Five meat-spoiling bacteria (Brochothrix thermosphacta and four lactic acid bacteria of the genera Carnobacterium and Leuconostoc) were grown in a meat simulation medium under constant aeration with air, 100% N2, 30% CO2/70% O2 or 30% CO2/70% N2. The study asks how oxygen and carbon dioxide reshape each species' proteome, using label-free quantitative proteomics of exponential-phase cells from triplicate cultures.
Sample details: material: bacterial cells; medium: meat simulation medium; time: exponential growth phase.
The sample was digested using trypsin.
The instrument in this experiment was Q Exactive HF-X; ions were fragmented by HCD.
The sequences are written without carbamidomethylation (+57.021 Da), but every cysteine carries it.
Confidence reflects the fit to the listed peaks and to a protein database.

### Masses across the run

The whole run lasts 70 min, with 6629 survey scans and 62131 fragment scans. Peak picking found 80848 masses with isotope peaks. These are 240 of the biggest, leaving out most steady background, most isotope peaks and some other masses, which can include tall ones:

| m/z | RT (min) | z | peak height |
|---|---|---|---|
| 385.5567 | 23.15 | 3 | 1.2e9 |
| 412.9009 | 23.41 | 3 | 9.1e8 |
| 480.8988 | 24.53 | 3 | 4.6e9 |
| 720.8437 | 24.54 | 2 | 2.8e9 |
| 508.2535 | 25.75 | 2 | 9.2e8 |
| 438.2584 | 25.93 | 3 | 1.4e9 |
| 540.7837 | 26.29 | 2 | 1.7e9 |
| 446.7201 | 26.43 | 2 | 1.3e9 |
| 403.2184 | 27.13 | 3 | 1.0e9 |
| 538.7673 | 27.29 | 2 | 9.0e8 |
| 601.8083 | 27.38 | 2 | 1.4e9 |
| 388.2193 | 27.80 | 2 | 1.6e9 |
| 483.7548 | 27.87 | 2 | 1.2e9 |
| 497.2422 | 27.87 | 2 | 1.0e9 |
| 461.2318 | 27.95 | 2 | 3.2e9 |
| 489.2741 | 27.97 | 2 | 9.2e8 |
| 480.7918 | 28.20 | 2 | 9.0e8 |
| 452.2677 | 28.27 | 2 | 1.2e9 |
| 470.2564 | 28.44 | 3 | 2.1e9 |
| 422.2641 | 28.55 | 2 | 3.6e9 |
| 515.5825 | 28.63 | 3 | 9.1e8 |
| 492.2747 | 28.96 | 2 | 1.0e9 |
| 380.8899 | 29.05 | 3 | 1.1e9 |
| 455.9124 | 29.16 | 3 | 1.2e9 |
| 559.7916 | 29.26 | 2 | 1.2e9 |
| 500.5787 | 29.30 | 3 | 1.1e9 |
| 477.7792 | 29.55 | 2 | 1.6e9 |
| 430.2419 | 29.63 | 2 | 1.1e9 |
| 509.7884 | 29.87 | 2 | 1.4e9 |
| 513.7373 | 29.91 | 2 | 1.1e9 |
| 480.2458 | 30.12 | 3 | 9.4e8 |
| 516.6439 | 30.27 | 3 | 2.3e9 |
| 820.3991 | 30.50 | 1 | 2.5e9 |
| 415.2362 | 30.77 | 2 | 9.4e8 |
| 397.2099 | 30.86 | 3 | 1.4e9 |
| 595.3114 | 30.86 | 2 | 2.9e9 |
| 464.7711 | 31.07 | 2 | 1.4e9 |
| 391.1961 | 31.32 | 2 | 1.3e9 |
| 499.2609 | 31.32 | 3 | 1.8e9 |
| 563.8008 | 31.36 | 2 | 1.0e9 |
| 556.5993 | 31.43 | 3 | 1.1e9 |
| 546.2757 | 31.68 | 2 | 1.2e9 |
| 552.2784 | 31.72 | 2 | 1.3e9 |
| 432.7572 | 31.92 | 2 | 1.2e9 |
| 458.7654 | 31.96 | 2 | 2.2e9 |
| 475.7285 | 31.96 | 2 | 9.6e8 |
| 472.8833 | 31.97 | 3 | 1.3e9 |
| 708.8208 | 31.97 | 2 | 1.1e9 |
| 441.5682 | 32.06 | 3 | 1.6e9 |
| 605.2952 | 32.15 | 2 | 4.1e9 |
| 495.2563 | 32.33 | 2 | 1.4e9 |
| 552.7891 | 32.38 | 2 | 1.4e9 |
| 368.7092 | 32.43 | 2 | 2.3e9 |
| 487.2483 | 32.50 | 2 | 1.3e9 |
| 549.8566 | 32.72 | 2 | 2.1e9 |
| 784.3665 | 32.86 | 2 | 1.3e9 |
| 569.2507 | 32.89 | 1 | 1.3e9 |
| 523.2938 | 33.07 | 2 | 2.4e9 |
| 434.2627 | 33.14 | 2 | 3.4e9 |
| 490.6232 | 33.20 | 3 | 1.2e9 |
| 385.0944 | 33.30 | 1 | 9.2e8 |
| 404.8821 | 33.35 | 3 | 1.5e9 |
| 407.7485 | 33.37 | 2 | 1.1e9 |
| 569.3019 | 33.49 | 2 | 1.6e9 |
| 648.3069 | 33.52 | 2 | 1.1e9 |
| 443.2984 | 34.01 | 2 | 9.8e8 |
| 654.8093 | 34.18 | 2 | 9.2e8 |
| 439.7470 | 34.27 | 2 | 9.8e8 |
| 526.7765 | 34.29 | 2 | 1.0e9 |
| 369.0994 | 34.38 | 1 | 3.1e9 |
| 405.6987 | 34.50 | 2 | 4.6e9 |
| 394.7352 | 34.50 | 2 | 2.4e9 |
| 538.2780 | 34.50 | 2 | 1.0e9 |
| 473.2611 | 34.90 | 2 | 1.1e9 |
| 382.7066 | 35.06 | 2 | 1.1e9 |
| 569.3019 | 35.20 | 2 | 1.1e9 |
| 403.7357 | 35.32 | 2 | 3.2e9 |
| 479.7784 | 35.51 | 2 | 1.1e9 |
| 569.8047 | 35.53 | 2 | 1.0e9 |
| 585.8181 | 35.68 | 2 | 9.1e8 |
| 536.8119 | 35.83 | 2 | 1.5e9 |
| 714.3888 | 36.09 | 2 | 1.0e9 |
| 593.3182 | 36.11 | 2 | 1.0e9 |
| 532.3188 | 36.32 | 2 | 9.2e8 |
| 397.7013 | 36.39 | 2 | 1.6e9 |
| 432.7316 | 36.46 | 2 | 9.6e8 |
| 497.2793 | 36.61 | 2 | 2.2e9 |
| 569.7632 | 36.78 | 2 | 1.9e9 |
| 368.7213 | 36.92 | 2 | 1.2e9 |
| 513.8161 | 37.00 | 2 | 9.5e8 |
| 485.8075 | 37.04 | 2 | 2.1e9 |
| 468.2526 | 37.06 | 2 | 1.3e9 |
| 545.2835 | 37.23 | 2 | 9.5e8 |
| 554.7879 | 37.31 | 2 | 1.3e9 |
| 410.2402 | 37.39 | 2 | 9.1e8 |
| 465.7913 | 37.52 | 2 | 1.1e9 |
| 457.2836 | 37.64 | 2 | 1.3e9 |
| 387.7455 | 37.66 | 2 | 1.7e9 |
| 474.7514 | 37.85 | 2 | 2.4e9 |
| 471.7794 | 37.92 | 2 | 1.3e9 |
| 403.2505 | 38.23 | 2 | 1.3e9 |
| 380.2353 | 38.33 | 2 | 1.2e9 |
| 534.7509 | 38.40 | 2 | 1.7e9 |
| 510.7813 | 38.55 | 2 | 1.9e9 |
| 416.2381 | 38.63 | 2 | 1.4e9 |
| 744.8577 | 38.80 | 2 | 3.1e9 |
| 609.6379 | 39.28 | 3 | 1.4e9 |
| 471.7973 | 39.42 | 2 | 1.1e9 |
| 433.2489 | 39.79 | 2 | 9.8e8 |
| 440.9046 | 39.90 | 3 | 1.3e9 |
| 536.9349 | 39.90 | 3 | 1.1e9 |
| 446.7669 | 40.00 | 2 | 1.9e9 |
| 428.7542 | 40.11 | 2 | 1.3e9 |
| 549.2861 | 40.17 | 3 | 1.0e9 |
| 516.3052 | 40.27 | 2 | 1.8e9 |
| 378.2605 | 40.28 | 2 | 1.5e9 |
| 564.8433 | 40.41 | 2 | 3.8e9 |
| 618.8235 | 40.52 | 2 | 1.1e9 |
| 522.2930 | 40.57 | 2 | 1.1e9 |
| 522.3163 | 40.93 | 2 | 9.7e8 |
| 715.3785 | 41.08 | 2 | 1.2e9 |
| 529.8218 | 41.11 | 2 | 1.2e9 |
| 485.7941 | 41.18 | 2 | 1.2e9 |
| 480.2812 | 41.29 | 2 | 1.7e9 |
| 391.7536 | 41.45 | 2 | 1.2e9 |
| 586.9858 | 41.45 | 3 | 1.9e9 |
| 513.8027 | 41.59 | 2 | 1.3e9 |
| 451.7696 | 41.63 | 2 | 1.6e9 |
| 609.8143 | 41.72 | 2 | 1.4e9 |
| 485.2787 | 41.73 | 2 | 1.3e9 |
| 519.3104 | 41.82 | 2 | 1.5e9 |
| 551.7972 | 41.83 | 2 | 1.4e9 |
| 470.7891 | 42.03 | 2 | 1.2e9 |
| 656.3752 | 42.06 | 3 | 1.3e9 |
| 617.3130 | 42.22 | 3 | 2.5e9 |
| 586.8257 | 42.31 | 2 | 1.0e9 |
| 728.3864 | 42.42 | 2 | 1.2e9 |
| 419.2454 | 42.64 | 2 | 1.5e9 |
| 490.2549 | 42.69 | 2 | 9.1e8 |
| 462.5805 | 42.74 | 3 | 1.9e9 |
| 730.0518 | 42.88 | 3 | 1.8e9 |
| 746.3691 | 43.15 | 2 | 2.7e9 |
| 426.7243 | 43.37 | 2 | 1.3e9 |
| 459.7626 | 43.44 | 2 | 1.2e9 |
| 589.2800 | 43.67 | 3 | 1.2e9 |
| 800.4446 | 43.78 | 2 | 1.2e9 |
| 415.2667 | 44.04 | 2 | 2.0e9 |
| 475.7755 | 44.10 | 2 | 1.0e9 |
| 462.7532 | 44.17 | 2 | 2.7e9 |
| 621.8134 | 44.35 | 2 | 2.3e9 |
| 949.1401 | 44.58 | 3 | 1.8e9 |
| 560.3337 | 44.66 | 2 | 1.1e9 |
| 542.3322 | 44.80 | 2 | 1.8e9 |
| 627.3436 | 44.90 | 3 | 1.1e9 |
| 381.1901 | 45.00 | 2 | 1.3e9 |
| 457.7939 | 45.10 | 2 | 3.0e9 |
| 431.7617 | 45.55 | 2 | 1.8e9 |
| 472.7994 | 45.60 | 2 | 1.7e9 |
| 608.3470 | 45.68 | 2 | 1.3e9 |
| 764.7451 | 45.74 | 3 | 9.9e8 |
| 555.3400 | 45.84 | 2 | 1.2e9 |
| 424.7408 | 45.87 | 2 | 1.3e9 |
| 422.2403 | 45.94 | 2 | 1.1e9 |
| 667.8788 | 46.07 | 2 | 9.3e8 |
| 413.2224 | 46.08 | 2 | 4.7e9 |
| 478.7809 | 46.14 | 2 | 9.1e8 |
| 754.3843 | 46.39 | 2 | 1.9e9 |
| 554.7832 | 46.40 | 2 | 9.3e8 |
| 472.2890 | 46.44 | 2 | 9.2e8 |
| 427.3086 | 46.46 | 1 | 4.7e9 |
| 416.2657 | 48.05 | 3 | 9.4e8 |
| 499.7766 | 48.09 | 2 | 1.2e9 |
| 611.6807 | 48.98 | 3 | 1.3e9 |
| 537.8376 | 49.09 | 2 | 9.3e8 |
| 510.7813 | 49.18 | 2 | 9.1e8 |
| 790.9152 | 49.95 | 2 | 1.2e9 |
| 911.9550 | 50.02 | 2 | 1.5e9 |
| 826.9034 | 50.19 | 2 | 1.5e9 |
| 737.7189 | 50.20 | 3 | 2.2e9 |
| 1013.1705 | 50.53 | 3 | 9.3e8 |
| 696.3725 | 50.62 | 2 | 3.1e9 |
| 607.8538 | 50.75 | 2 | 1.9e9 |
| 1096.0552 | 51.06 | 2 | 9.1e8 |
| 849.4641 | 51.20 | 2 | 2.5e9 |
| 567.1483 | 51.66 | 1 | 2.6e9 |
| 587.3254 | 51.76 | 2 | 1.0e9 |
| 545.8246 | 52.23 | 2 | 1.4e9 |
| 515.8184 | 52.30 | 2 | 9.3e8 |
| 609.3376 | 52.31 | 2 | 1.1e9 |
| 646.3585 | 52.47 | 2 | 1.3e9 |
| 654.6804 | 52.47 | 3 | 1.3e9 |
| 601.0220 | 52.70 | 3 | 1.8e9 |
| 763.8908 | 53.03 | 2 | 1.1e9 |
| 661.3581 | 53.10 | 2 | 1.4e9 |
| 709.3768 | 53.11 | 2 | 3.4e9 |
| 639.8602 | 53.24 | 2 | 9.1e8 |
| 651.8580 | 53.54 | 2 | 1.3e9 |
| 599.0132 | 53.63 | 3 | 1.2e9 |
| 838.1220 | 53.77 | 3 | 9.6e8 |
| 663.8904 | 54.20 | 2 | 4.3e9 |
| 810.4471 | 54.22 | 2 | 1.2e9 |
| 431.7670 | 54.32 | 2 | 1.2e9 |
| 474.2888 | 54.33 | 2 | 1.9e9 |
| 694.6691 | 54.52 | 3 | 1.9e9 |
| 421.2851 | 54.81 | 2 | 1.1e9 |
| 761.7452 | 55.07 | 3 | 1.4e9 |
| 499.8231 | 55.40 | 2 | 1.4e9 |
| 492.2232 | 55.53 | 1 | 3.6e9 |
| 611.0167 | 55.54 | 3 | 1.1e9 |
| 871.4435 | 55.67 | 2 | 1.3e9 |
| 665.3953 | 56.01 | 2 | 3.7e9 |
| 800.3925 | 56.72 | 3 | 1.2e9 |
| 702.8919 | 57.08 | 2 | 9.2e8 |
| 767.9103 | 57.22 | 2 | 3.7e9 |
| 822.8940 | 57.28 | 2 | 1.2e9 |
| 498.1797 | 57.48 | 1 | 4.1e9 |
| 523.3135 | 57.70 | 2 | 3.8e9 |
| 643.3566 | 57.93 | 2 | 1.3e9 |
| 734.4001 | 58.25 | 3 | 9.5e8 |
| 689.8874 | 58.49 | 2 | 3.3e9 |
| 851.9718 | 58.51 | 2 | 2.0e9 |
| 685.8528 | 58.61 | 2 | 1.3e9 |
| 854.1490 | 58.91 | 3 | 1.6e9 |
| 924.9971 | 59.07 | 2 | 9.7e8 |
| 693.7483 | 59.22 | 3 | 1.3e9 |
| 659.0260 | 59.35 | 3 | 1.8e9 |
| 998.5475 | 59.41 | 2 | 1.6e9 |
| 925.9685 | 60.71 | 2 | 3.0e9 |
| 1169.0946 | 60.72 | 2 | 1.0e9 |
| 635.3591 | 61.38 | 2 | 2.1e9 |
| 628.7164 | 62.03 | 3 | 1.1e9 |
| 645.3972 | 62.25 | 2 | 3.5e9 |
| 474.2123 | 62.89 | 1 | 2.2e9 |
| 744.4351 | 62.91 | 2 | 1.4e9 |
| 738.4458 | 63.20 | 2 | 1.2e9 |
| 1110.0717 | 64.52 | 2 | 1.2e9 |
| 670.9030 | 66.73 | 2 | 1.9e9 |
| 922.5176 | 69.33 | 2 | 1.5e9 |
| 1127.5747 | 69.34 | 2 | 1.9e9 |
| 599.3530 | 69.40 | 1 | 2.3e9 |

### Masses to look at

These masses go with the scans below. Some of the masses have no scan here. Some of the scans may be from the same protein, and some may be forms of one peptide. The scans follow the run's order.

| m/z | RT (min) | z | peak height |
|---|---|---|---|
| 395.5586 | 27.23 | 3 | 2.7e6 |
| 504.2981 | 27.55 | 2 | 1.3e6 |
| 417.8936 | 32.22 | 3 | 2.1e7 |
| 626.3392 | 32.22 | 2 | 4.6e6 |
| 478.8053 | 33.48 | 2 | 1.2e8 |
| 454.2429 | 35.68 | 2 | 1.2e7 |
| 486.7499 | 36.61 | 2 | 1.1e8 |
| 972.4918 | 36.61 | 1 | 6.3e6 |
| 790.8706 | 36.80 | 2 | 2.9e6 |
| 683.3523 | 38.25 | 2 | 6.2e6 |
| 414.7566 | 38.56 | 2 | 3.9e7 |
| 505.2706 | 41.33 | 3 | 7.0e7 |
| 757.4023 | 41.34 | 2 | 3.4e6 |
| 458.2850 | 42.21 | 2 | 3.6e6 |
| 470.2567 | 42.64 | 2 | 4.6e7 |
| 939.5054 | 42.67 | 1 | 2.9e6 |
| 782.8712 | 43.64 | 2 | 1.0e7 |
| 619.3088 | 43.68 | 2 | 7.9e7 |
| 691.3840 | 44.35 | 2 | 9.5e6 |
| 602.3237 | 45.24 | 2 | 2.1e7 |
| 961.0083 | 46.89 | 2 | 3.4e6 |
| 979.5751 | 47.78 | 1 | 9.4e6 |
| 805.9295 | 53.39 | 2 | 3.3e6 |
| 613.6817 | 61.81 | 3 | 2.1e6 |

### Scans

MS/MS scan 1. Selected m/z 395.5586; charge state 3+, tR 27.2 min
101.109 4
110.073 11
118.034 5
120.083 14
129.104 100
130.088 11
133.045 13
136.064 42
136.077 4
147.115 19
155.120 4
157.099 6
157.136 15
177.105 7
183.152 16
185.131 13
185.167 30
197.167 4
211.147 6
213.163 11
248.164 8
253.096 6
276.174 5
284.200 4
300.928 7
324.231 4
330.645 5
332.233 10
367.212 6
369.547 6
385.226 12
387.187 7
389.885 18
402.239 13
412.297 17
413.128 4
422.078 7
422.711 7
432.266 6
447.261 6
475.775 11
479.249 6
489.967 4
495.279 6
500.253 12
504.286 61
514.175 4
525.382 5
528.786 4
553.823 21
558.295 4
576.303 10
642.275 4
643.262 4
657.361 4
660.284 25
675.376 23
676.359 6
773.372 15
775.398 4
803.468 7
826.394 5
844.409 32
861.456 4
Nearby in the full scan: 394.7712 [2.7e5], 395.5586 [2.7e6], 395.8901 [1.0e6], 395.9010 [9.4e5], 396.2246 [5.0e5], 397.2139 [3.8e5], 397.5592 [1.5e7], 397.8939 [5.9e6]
Sequences that fit:
  KVIALCDHTK (confidence 0.99)
Protein: DeoR/GlpR family DNA-binding transcription regulator (RAK27_07155, A0AAW9JT41)
Annotated peaks:
101.109 a1
110.073 imm(H)
129.104 y1-H2O
130.088 y1-NH3
133.045 imm(C(cam))
147.115 y1
211.147 b2-NH3
248.164 y2
284.200 int. VIA
324.231 b3-NH3
330.645 y5²⁺
367.212 y3-H2O
385.226 y3
387.187 y6²⁺
389.885 parent-NH3³⁺
412.297 b4
413.128 int. CDH
422.711 y7²⁺
479.249 y8²⁺
500.253 y4
514.175 int. CDHT
525.382 b5
528.786 y9²⁺
642.275 y5-H2O
643.262 y5-NH3
660.284 y5
773.372 y6
826.394 y7-H2O
844.409 y7

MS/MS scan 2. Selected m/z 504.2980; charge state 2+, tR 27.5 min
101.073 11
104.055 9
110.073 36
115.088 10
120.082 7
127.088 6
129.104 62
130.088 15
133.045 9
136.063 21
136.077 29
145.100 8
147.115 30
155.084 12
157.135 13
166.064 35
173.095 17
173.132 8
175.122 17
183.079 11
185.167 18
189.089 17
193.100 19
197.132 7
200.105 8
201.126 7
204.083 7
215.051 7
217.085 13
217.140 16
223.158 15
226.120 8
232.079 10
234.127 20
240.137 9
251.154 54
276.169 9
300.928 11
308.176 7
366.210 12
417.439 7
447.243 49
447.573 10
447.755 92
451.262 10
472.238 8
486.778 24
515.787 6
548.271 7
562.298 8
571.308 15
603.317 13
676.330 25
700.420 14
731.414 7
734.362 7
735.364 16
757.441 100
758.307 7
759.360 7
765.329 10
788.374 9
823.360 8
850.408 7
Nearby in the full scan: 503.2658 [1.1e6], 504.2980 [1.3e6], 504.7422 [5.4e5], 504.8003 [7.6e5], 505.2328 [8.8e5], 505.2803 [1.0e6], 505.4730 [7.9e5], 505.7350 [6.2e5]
Sequences that fit:
  IHGGAVLANR (confidence 0.90)
Protein: DeoR/GlpR family DNA-binding transcription regulator (RAK27_07155, A0AAW9JT41)
Annotated peaks:
110.073 imm(H)
175.122 y1
223.158 a2
251.154 b2
308.176 b3
447.755 y9²⁺
700.420 y7
757.441 y8

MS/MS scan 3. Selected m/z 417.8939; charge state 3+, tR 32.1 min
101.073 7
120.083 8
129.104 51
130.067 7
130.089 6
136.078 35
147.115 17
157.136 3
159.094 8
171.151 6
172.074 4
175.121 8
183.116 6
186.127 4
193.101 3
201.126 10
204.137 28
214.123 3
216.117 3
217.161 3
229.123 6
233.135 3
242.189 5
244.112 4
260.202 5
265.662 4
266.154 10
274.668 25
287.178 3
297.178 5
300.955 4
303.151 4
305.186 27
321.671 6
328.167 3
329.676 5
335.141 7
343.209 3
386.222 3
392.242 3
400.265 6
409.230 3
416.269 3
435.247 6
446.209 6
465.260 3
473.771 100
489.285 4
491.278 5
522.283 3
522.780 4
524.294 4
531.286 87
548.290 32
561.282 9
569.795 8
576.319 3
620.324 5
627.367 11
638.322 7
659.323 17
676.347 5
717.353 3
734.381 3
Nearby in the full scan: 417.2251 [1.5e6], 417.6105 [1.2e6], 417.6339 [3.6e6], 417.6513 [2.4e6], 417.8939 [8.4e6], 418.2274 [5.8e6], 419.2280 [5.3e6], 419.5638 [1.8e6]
Sequences that fit:
  LKNGYQGWTGK (confidence 0.99)
Protein: Rhodanese-like domain-containing protein (RAK27_06245, A0AAW9JP61)
Annotated peaks:
101.073 imm(Q)
129.104 y1-H2O
130.089 y1-NH3
136.078 imm(Y)
147.115 y1
159.094 imm(W)
186.127 y2-H2O
204.137 y2
242.189 b2
287.178 y3-H2O
305.186 y3
329.676 y6-H2O²⁺
335.141 int. NGY
548.290 y5
561.282 y10-NH3²⁺
569.795 y10²⁺
576.319 b5
659.323 y6-NH3
676.347 y6

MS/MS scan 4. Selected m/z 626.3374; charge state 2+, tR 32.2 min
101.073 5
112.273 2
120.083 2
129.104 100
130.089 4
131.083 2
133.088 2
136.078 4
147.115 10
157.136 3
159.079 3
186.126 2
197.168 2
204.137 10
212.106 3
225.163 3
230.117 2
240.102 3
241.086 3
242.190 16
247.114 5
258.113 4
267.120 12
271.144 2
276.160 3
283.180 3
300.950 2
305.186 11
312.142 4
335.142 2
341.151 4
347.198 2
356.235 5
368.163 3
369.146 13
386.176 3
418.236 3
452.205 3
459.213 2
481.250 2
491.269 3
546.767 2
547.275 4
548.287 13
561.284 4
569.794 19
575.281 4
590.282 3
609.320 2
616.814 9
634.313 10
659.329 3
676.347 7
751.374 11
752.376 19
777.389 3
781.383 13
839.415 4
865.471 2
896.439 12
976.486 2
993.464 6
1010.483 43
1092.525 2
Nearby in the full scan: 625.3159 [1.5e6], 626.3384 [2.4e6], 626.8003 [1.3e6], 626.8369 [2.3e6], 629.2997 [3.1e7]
Same neutral mass as scan 3, at another charge and at about the same time. Recurring here: that scan's b2, y1, y2, y3, y5, y6 and y10²⁺.
Sequences that fit:
  LKNGYQGWTGK (confidence 0.99)
Protein: Rhodanese-like domain-containing protein (RAK27_06245, A0AAW9JP61)
Annotated peaks:
101.073 imm(Q)
129.104 y1-H2O
130.089 y1-NH3
136.078 imm(Y)
147.115 y1
186.126 y2-H2O
204.137 y2
225.163 b2-NH3
242.190 b2
305.186 y3
335.142 int. NGY
356.235 b3
491.269 y4
548.287 y5
561.284 y10-NH3²⁺
569.794 y10²⁺
659.329 y6-NH3
676.347 y6
839.415 y7
896.439 y8
993.464 y9-NH3
1010.483 y9

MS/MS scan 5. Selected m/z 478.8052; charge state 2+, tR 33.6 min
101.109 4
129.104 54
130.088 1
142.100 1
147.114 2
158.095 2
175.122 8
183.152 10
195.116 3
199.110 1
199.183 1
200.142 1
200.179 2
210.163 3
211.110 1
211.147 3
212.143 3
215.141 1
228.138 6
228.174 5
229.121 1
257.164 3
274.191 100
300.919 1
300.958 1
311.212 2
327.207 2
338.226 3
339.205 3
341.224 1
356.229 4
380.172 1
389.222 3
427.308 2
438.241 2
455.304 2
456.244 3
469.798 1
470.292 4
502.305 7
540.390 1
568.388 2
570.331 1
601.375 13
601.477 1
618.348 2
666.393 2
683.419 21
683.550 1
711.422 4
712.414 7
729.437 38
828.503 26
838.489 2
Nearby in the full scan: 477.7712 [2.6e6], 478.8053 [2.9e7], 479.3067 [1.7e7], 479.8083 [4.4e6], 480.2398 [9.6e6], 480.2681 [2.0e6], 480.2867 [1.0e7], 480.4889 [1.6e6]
Sequences that fit:
  KVQVIDVR (confidence 0.99)
Protein: Rhodanese-like domain-containing protein (RAK27_06245, A0AAW9JP61)
Annotated peaks:
101.109 a1
158.095 y1-NH3
175.122 y1
200.142 int. VQ-CO
200.179 a2
210.163 b2-H2O
211.147 b2-NH3
228.138 int. VQ
228.174 b2
229.121 int. ID
257.164 y2-NH3
274.191 y2
327.207 int. VQV
338.226 b3-H2O
339.205 b3-NH3
341.224 int. QVI
389.222 y3
427.308 a4
455.304 b4
469.798 parent-H2O²⁺
470.292 parent-NH3²⁺
502.305 y4
568.388 b5
601.375 y5
666.393 b6-NH3
683.419 b6
711.422 y6-H2O
712.414 y6-NH3
729.437 y6
828.503 y7

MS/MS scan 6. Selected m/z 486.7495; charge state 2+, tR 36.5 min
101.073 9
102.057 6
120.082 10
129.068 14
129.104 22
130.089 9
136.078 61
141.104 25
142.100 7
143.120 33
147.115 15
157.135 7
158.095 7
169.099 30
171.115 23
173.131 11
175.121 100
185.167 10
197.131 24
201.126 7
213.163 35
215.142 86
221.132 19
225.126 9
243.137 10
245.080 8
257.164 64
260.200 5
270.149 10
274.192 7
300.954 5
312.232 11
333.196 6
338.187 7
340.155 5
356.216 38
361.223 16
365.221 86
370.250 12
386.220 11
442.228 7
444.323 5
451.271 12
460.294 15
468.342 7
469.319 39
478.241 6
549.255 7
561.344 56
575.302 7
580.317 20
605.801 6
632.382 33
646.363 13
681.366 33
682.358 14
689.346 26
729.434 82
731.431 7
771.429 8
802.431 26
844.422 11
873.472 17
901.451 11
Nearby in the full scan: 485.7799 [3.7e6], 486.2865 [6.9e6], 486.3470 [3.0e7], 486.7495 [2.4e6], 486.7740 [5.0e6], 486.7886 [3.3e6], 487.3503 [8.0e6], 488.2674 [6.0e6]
Sequences that fit:
  AGYTEIYR (confidence 0.99)
Protein: Rhodanese-like domain-containing protein (RAK27_06245, A0AAW9JP61)
Annotated peaks:
101.073 a2
102.057 imm(E)
129.068 b2
136.078 imm(Y)
158.095 y1-NH3
175.121 y1
338.187 y2
442.228 y7-H2O²⁺
451.271 y3
478.241 parent-NH3²⁺
580.317 y4
681.366 y5
901.451 y7
Further peaks fit a co-eluting peptide: EIPATVVSR, charge 2, m/z 486.29; its peaks: b2 243.137, y3 361.223, y4 460.294, y5 561.344, y6 632.382, y7 729.434

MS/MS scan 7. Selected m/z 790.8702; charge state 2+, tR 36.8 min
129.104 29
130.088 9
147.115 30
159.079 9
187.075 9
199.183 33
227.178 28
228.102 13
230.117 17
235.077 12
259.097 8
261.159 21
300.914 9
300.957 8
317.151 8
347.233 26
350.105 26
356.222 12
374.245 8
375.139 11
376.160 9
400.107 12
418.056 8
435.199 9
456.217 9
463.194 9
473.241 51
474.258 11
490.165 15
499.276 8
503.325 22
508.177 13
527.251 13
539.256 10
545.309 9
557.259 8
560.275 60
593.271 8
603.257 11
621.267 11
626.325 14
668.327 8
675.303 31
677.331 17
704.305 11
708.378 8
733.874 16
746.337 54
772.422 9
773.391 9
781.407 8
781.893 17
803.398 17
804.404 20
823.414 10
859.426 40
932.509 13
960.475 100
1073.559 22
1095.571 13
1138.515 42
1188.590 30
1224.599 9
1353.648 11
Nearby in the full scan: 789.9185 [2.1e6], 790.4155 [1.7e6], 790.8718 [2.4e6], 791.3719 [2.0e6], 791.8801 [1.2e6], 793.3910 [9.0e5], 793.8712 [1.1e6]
Sequences that fit:
  GTSM[Oxidation]DITLADSPDNK (confidence 0.99)
Protein: DUF4097 family beta strand repeat-containing protein (RAK27_15330, A0AAW9K934)
Annotated peaks:
129.104 y1-H2O
130.088 y1-NH3
147.115 y1
159.079 b2
187.075 int. AD
228.102 b3-H2O
235.077 int. SM[Oxidation]
261.159 y2
350.105 int. SM[Oxidation]D
375.139 b4-H2O
376.160 int. M[Oxidation]DI
456.217 y4-NH3
463.194 int. SM[Oxidation]DI
473.241 y4
490.165 b5-H2O
508.177 b5
557.259 b6-CH4SO
560.275 y5
593.271 a6
603.257 b6-H2O
621.267 b6
675.303 y6
704.305 b7-H2O
746.337 y7
859.426 y8
960.475 y9
1073.559 y10
1188.590 y11

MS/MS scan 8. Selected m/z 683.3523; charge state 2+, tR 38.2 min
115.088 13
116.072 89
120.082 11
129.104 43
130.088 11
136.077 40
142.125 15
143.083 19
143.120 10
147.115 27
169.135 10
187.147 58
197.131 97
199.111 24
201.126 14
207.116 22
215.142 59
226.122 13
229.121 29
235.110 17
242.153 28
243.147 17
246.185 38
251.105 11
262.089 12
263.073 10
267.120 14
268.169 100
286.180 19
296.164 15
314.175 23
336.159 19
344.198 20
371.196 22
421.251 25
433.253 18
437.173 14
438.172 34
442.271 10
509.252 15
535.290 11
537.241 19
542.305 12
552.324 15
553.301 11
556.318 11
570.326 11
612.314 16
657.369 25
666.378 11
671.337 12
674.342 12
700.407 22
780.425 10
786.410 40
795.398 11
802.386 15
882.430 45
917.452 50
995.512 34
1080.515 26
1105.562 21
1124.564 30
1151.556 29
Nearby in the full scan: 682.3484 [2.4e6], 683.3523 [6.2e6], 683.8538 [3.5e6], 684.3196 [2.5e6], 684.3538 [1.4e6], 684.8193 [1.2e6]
Sequences that fit:
  AAVELSEEDFKK (confidence 0.90)
Protein: Rhodanese-like domain-containing protein (RAK27_06245, A0AAW9JP61)
Annotated peaks:
115.088 a2
120.082 imm(F)
129.104 y1-H2O
130.088 y1-NH3
143.083 b2
147.115 y1
242.153 b3
371.196 b4
553.301 b6-H2O
612.314 y10²⁺
795.398 y6
882.430 y7
995.512 y8
1124.564 y9

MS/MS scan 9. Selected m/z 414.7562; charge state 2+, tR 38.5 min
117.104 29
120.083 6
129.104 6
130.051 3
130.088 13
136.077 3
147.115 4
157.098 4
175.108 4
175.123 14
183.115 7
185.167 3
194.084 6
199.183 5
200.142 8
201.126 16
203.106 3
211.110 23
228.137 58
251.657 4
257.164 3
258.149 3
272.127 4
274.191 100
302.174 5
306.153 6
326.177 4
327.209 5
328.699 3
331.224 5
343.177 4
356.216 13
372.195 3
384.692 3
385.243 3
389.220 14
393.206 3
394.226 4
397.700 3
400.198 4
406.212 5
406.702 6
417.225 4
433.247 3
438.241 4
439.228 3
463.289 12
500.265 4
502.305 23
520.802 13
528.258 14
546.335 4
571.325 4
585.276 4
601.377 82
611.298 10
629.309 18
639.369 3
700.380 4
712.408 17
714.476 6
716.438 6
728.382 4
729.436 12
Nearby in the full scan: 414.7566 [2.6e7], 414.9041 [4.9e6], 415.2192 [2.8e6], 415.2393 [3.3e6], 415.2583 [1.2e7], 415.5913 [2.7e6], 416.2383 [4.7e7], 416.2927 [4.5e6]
Compared with scan 5, the neutral mass is about 128.10 Da lighter. The peaks in common include scan 5's y1, y2, y3, y4, y5 and y6. Shifted by that mass: scan 5's b4 to 327.209 (b3 here).
Sequences that fit:
  VQVIDVR (confidence 0.95)
Protein: Rhodanese-like domain-containing protein (RAK27_06245, A0AAW9JP61)
Annotated peaks:
175.123 y1
200.142 a2
211.110 b2-NH3
228.137 b2
251.657 y4²⁺
257.164 y2-NH3
274.191 y2
327.209 b3
356.216 y6-H2O²⁺
372.195 y3-NH3
389.220 y3
502.305 y4
601.377 y5
712.408 y6-NH3
729.436 y6

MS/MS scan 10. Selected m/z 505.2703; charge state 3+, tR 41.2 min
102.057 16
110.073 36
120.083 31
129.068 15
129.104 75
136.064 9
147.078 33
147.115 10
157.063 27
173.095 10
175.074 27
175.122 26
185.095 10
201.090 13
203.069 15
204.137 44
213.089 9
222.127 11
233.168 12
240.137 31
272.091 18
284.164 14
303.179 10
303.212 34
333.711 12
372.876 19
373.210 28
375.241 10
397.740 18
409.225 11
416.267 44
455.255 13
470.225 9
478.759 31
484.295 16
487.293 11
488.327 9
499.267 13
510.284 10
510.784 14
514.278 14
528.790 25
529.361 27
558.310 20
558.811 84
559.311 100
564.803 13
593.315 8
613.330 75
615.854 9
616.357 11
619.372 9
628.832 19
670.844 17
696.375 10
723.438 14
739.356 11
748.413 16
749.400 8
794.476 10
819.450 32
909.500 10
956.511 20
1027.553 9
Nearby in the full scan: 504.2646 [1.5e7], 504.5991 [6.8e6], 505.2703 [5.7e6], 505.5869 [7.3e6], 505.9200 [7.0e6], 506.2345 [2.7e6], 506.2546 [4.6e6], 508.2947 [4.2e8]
Sequences that fit:
  EKAEFDAGHILGAR (confidence 0.99)
Protein: Rhodanese-like domain-containing protein (RAK27_06245, A0AAW9JP61)
Annotated peaks:
102.057 a1
110.073 imm(H)
120.083 imm(F)
175.122 y1
240.137 b2-H2O
303.179 y3
333.711 y6²⁺
397.740 y8²⁺
416.267 y4
455.255 y9²⁺
499.267 parent-H2O³⁺
528.790 y10²⁺
593.315 y11²⁺
628.832 y12²⁺
723.438 y7
794.476 y8
909.500 y9

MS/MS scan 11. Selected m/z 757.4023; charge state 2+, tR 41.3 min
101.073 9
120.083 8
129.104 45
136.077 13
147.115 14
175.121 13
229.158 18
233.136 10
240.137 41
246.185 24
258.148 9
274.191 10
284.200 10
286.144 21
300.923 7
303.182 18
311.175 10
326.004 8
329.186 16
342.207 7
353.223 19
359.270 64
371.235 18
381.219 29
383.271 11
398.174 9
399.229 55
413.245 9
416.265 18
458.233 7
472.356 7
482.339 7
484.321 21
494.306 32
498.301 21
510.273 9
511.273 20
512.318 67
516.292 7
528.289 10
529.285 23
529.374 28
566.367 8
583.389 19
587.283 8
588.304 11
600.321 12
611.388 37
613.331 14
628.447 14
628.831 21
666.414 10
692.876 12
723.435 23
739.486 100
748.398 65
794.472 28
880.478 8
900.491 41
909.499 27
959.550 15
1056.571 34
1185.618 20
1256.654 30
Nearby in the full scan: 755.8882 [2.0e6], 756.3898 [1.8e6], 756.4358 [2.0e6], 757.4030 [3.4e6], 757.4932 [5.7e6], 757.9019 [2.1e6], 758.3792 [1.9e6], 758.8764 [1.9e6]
The same neutral mass as scan 10, at another charge and at about the same time. Shared peaks include that scan's y1, y3, y4, y7, y8, y9 and y12²⁺.
Sequences that fit:
  EKAEFDAGHILGAR (confidence 0.99)
Protein: Rhodanese-like domain-containing protein (RAK27_06245, A0AAW9JP61)
Annotated peaks:
120.083 imm(F)
175.121 y1
240.137 b2-H2O
258.148 b2
284.200 int. ILG
303.182 y3
311.175 b3-H2O
329.186 b3
416.265 y4
458.233 b4
628.831 y12²⁺
666.414 y6
692.876 y13²⁺
723.435 y7
748.398 parent-H2O²⁺
794.472 y8
909.499 y9
1056.571 y10
1185.618 y11
1256.654 y12

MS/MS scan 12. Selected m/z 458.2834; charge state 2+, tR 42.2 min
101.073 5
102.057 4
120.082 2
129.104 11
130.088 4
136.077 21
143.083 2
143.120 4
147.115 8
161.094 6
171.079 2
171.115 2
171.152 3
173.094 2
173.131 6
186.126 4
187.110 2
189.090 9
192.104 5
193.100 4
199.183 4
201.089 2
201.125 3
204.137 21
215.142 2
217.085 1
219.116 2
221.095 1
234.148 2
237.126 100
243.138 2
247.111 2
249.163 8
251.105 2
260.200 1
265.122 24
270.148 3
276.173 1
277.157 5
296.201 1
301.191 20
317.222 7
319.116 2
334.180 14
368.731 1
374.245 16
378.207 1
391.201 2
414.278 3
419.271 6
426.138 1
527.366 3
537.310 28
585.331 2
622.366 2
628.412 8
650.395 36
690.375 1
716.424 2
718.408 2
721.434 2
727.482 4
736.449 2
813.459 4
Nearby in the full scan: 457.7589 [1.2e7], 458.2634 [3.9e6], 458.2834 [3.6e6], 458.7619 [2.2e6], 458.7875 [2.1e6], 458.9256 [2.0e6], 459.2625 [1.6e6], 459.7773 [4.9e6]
Sequences that fit:
  TSVTLLPGK (confidence 0.90)
Protein: DeoR/GlpR family DNA-binding transcription regulator (RAK27_07155, A0AAW9JT41)
Annotated peaks:
129.104 y1-H2O
130.088 y1-NH3
147.115 y1
161.094 a2
171.079 b2-H2O
186.126 y2-H2O
187.110 y2-NH3
189.090 b2
204.137 y2
270.148 b3-H2O
301.191 y3
414.278 y4
527.366 y5
628.412 y6
727.482 y7

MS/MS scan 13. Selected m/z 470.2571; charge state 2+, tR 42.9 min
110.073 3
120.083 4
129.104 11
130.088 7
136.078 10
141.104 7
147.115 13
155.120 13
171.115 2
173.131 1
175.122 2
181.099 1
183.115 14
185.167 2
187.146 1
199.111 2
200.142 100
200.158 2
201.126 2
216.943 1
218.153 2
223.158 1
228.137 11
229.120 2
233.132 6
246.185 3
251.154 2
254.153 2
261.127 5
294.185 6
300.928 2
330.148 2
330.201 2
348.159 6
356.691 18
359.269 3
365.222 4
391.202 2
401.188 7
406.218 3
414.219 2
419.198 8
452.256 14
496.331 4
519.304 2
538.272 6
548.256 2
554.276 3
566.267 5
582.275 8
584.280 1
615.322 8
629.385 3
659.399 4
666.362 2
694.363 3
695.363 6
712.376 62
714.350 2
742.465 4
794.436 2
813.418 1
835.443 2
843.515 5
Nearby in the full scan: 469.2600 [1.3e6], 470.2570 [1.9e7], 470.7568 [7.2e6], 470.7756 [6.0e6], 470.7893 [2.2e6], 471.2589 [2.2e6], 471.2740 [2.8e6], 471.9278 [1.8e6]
Sequences that fit:
  NIPYSAFK (confidence 0.99)
Protein: Rhodanese-like domain-containing protein (RAK27_06245, A0AAW9JP61)
Annotated peaks:
120.083 imm(F)
129.104 y1-H2O
130.088 y1-NH3
136.078 imm(Y)
147.115 y1
200.142 a2
228.137 b2
233.132 int. PY-CO
261.127 int. PY
294.185 y2
330.148 int. PYS-H2O
348.159 int. PYS
356.691 y6²⁺
365.222 y3
419.198 int. PYSA
452.256 y4
566.267 int. PYSAF
615.322 y5
694.363 y6-H2O
712.376 y6

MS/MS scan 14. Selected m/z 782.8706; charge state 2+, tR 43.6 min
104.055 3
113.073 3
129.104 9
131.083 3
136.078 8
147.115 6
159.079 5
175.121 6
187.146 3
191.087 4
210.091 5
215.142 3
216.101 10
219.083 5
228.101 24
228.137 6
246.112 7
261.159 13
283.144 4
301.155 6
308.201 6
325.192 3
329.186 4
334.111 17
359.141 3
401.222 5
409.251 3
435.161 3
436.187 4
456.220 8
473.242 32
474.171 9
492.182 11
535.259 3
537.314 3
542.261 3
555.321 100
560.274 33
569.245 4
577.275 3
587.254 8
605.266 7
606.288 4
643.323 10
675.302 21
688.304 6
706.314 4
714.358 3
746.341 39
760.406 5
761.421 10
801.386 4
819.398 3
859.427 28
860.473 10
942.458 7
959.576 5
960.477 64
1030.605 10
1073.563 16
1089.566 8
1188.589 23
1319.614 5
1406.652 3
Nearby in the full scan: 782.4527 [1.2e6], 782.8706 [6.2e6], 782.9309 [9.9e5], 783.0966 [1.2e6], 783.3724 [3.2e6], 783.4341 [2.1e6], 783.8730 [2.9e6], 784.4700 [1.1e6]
Compared with scan 7, this peptide measures about 16.00 Da lighter. Shared peaks include scan 7's y4, y5, y6, y7, y8, y9, y10 and y11. Moved by the same mass: scan 7's b5 to 492.182, b6 to 605.266.
Sequences that fit:
  GTSMDITLADSPDNK (confidence 0.99)
Protein: DUF4097 family beta strand repeat-containing protein (RAK27_15330, A0AAW9K934)
Annotated peaks:
104.055 imm(M)
129.104 y1-H2O
131.083 a2
147.115 y1
159.079 b2
187.146 int. IT-CO
191.087 int. SM-CO
215.142 int. IT
219.083 int. SM
228.101 b3-H2O
246.112 b3
261.159 y2
334.111 int. SMD
359.141 b4-H2O
435.161 int. TSMD
456.220 y4-NH3
473.242 y4
474.171 b5-H2O
492.182 b5
542.261 y5-H2O
560.274 y5
577.275 a6
587.254 b6-H2O
605.266 b6
675.302 y6
688.304 b7-H2O
706.314 b7
746.341 y7
801.386 b8-H2O
819.398 b8
859.427 y8
942.458 y9-H2O
960.477 y9
1073.563 y10
1188.589 y11
1406.652 y13

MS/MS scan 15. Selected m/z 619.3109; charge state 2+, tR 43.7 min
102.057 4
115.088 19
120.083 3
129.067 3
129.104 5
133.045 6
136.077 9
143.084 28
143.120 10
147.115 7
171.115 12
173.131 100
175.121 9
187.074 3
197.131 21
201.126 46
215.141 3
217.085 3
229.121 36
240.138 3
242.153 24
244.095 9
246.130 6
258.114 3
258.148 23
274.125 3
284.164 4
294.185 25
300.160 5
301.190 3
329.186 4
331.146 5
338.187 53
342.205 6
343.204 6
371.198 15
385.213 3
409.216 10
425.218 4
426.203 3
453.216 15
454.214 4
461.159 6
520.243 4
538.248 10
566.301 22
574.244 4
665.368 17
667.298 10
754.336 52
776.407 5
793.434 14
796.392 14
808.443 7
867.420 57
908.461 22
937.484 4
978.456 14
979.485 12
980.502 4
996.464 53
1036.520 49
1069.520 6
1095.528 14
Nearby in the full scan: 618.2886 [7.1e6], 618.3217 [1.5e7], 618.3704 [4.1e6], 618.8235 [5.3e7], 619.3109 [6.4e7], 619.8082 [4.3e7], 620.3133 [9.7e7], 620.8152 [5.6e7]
Compared with scan 8, this peptide measures about 128.08 Da lighter. The peaks in common include scan 8's b2, b3, b4 and y1. Shifted by that mass: that scan's y7 to 754.336 (y6 here), y8 to 867.420 (y7 here), y9 to 996.464 (y8 here).
Sequences that fit:
  AAVELSEEDFK (confidence 0.99)
Protein: Rhodanese-like domain-containing protein (RAK27_06245, A0AAW9JP61)
Annotated peaks:
102.057 imm(E)
115.088 a2
120.083 imm(F)
129.104 y1-H2O
143.084 b2
147.115 y1
242.153 b3
294.185 y2
300.160 int. AVE
342.205 int. VEL
343.204 a4
371.198 b4
409.216 y3
461.159 int. SEED
520.243 y4-H2O
667.298 y5
754.336 y6
867.420 y7
978.456 y8-H2O
996.464 y8
1095.528 y9
Further peaks fit a co-eluting peptide: SLGADQVIDYR, charge 2, m/z 618.82; its peaks: y1 175.121, b2 201.126, b3 258.148, b4 329.186, y2 338.187, y3 453.216, y4 566.301, y5 665.368, y6 793.434, y7 908.461, y9 1036.520

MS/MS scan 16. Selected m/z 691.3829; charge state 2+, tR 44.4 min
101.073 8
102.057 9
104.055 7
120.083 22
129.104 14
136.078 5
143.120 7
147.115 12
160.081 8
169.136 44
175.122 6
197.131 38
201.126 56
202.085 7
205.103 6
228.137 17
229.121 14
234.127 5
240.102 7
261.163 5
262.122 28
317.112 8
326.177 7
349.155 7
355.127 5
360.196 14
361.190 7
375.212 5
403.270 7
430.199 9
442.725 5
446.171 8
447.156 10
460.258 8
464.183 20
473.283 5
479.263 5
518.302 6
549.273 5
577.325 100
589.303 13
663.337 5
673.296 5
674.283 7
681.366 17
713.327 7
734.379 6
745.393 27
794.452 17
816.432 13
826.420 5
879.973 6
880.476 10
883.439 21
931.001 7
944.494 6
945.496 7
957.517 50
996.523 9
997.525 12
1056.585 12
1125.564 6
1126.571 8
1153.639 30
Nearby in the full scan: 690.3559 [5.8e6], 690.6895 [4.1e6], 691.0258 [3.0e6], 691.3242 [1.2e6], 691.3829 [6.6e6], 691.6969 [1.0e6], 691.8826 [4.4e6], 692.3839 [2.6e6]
Sequences that fit:
  DIPVYLYDQKK (confidence 0.99)
Protein: Rhodanese-like domain-containing protein (RAK27_06245, A0AAW9JP61)
Annotated peaks:
101.073 imm(Q)
129.104 y1-H2O
136.078 imm(Y)
147.115 y1
201.126 a2
229.121 b2
326.177 b3
360.196 int. PVY
403.270 y3
473.283 int. IPVY
479.263 y7²⁺
518.302 y4
577.325 y9²⁺
681.366 y5
794.452 y6
957.517 y7
1056.585 y8
1153.639 y9
Further peaks fit a co-eluting peptide: RPNTDELGLEQAGVEVGER, charge 3, m/z 690.36; its peaks: y1 175.122, y3 361.190, y4 460.258, y5 589.303, b6 713.327, y7 745.393, y8 816.432, b7 826.420, b8 883.439, y9 944.494, b9 996.523, b10 1125.564

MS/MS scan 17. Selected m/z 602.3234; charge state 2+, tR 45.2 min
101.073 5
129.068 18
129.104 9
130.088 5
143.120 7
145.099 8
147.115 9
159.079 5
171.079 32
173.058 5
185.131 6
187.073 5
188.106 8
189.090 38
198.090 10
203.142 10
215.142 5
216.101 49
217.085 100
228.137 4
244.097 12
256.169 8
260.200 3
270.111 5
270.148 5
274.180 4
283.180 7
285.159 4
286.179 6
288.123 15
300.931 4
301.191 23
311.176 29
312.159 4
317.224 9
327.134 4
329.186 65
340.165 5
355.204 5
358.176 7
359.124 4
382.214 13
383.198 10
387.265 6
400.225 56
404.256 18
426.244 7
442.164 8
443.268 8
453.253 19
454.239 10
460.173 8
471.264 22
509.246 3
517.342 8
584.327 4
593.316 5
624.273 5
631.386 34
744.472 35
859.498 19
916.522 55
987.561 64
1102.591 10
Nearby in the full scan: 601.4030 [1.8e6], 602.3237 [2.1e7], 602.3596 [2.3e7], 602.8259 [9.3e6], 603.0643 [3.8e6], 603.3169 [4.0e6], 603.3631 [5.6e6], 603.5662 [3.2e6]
Sequences that fit:
  TDAGDINLSGLK (confidence 0.99)
Protein: DUF4097 family beta strand repeat-containing protein (RAK27_15330, A0AAW9K934)
Annotated peaks:
101.073 int. AG-CO
129.068 int. AG
129.104 y1-H2O
130.088 y1-NH3
147.115 y1
159.079 int. DA-CO
173.058 int. GD
187.073 int. DA
189.090 a2
217.085 b2
228.137 int. IN
244.097 int. DAG
260.200 y2
270.111 b3-H2O
288.123 b3
317.224 y3
327.134 b4-H2O
359.124 int. DAGD
404.256 y4
442.164 b5-H2O
460.173 b5
517.342 y5
593.316 parent-H2O²⁺
631.386 y6
744.472 y7
859.498 y8
916.522 y9
987.561 y10
1102.591 y11

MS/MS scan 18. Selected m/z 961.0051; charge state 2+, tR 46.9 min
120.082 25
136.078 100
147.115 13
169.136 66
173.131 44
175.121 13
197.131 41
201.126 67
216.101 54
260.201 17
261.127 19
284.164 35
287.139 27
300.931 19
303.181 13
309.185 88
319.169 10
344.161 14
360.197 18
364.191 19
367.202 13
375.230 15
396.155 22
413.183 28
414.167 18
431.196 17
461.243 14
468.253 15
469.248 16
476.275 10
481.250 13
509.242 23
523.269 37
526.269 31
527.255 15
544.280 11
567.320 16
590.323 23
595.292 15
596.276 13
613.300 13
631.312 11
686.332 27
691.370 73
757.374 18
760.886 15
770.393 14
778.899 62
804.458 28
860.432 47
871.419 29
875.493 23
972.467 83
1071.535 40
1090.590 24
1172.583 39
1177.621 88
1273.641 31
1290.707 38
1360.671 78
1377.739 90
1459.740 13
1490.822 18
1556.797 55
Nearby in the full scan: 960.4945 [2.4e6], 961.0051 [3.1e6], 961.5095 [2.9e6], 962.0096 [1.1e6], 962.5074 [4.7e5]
Sequences that fit:
  TNAGSISLSQSAITNTDLK (confidence 0.90)
Protein: DUF4097 family beta strand repeat-containing protein (RAK27_15330, A0AAW9K934)
Annotated peaks:
147.115 y1
173.131 int. SI-CO
201.126 int. SI
216.101 b2
260.201 y2
287.139 b3
344.161 b4
375.230 y3
413.183 b5-H2O
414.167 b5-NH3
431.196 b5
476.275 y4
526.269 b6-H2O
527.255 b6-NH3
544.280 b6
590.323 y5
613.300 b7-H2O
631.312 b7
691.370 y6
804.458 y7
875.493 y8
1090.590 y10
1177.621 y11
1290.707 y12
1377.739 y13
1490.822 y14

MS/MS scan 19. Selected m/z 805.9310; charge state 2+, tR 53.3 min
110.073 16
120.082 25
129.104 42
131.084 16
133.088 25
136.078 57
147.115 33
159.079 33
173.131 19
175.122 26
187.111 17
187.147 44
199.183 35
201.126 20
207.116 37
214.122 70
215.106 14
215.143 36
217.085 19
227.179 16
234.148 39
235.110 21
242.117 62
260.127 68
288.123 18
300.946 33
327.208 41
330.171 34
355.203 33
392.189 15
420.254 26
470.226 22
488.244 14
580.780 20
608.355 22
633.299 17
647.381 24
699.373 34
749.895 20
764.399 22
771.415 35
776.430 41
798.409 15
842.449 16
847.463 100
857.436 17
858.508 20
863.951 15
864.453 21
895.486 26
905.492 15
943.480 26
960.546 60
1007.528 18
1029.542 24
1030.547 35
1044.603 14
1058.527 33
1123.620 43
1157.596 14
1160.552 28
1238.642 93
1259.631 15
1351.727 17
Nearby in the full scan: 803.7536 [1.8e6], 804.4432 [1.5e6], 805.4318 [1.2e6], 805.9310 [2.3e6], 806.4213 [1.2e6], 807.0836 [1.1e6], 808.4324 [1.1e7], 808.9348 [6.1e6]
Sequences that fit:
  SATIDYLAENLSVSK (confidence 0.99)
Protein: DeoR/GlpR family DNA-binding transcription regulator (RAK27_07155, A0AAW9JT41)
Annotated peaks:
129.104 y1-H2O
131.084 a2
136.078 imm(Y)
147.115 y1
159.079 b2
173.131 int. LS-CO
187.111 int. SV
187.147 int. TI-CO
201.126 int. LS
215.143 int. TI
234.148 y2
242.117 b3-H2O
260.127 b3
330.171 int. TID
355.203 b4-H2O
392.189 int. IDY
420.254 y4
470.226 b5-H2O
488.244 b5
633.299 b6-H2O
647.381 y6
764.399 b7
776.430 y7
847.463 y8
960.546 y9
1123.620 y10
1238.642 y11
1351.727 y12
Further peaks fit a co-eluting peptide: WVHYGLTSTDVVDTAYGYQLK, charge 3, m/z 806.08; its peaks: y6 771.415, y7 842.449, y9 1058.527, y10 1157.596, b10 1160.552, b11 1259.631

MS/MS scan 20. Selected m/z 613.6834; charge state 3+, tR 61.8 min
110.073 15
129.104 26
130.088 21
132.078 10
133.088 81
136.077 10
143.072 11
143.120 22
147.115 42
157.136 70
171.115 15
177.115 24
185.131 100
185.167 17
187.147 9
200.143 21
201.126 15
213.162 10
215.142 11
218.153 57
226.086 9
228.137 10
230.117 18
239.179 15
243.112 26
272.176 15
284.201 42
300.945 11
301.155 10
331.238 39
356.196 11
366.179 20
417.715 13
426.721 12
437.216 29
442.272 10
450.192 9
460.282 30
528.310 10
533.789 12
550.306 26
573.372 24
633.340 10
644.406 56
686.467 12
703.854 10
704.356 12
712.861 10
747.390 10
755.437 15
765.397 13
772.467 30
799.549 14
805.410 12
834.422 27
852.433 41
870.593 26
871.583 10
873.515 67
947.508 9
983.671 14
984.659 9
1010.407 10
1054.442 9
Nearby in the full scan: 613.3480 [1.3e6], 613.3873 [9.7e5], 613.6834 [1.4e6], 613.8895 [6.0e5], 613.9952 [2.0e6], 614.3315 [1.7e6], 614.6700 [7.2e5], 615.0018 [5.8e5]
Sequences that fit:
  DIHAITNSLTQAIELAK with an M+1 precursor (confidence 0.99)
Protein: DeoR/GlpR family DNA-binding transcription regulator (RAK27_07155, A0AAW9JT41)
Annotated peaks:
110.073 imm(H)
129.104 y1-H2O
130.088 y1-NH3
147.115 y1
157.136 int. AI-CO
185.131 int. AI
187.147 int. IT-CO
200.143 y2-H2O
201.126 a2
215.142 int. IT
218.153 y2
230.117 int. TQ
301.155 int. TQA
331.238 y3
366.179 b3
417.715 b8-H2O²⁺
426.721 b8²⁺
437.216 b4
442.272 y4-H2O
460.282 y4
528.310 y10-H2O²⁺
533.789 b10²⁺
550.306 b5
573.372 y5
633.340 b12²⁺
644.406 y6
747.390 b7-H2O
755.437 y7-NH3
765.397 b7
772.467 y7
834.422 b8-H2O
852.433 b8
873.515 y8
947.508 b9-H2O

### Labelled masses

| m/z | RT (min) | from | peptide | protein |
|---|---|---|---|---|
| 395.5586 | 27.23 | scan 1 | KVIALCDHTK | DeoR/GlpR family DNA-binding transcription regulator (A0AAW9JT41) |
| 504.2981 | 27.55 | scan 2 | IHGGAVLANR | DeoR/GlpR family DNA-binding transcription regulator (A0AAW9JT41) |
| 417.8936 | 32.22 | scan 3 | LKNGYQGWTGK | Rhodanese-like domain-containing protein (A0AAW9JP61) |
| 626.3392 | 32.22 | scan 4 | LKNGYQGWTGK | Rhodanese-like domain-containing protein (A0AAW9JP61) |
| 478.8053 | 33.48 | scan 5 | KVQVIDVR | Rhodanese-like domain-containing protein (A0AAW9JP61) |
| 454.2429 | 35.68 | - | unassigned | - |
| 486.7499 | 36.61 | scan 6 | AGYTEIYR | Rhodanese-like domain-containing protein (A0AAW9JP61) |
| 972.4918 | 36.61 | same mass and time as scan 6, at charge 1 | AGYTEIYR | Rhodanese-like domain-containing protein (A0AAW9JP61) |
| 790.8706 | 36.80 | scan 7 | GTSM[Oxidation]DITLADSPDNK | DUF4097 family beta strand repeat-containing protein (A0AAW9K934) |
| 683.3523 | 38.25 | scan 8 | AAVELSEEDFKK | Rhodanese-like domain-containing protein (A0AAW9JP61) |
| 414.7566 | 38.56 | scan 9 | VQVIDVR | Rhodanese-like domain-containing protein (A0AAW9JP61) |
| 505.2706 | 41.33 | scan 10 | EKAEFDAGHILGAR | Rhodanese-like domain-containing protein (A0AAW9JP61) |
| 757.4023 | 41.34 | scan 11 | EKAEFDAGHILGAR | Rhodanese-like domain-containing protein (A0AAW9JP61) |
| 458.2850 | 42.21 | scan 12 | TSVTLLPGK | DeoR/GlpR family DNA-binding transcription regulator (A0AAW9JT41) |
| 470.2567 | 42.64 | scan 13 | NIPYSAFK | Rhodanese-like domain-containing protein (A0AAW9JP61) |
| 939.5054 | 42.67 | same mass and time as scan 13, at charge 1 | NIPYSAFK | Rhodanese-like domain-containing protein (A0AAW9JP61) |
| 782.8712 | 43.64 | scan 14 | GTSMDITLADSPDNK | DUF4097 family beta strand repeat-containing protein (A0AAW9K934) |
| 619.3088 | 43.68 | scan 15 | AAVELSEEDFK | Rhodanese-like domain-containing protein (A0AAW9JP61) |
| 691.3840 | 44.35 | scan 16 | DIPVYLYDQKK | Rhodanese-like domain-containing protein (A0AAW9JP61) |
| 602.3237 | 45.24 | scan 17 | TDAGDINLSGLK | DUF4097 family beta strand repeat-containing protein (A0AAW9K934) |
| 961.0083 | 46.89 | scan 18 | TNAGSISLSQSAITNTDLK | DUF4097 family beta strand repeat-containing protein (A0AAW9K934) |
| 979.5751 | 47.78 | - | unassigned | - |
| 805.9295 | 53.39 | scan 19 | SATIDYLAENLSVSK | DeoR/GlpR family DNA-binding transcription regulator (A0AAW9JT41) |
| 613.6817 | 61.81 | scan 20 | DIHAITNSLTQAIELAK with an M+1 precursor | DeoR/GlpR family DNA-binding transcription regulator (A0AAW9JT41) |

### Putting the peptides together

- Scans 1, 2, 12, 19 and 20: 5 peptides of DeoR/GlpR family DNA-binding transcription regulator (RAK27_07155, A0AAW9JT41). These scans cover residues 19-33, 52-61, 115-131, 135-143 and 200-209 of its 255 residues.
- Scans 3, 4, 5, 6, 8, 9, 10, 11, 13, 15 and 16: 9 peptides of Rhodanese-like domain-containing protein (RAK27_06245, A0AAW9JP61). These scans cover residues 34-45, 49-78, 87-97 and 110-128 of its 133 residues.
- Scans 7, 14, 17 and 18: 3 peptides of DUF4097 family beta strand repeat-containing protein (RAK27_15330, A0AAW9K934). These scans cover residues 55-69, 154-165 and 173-191 of its 319 residues.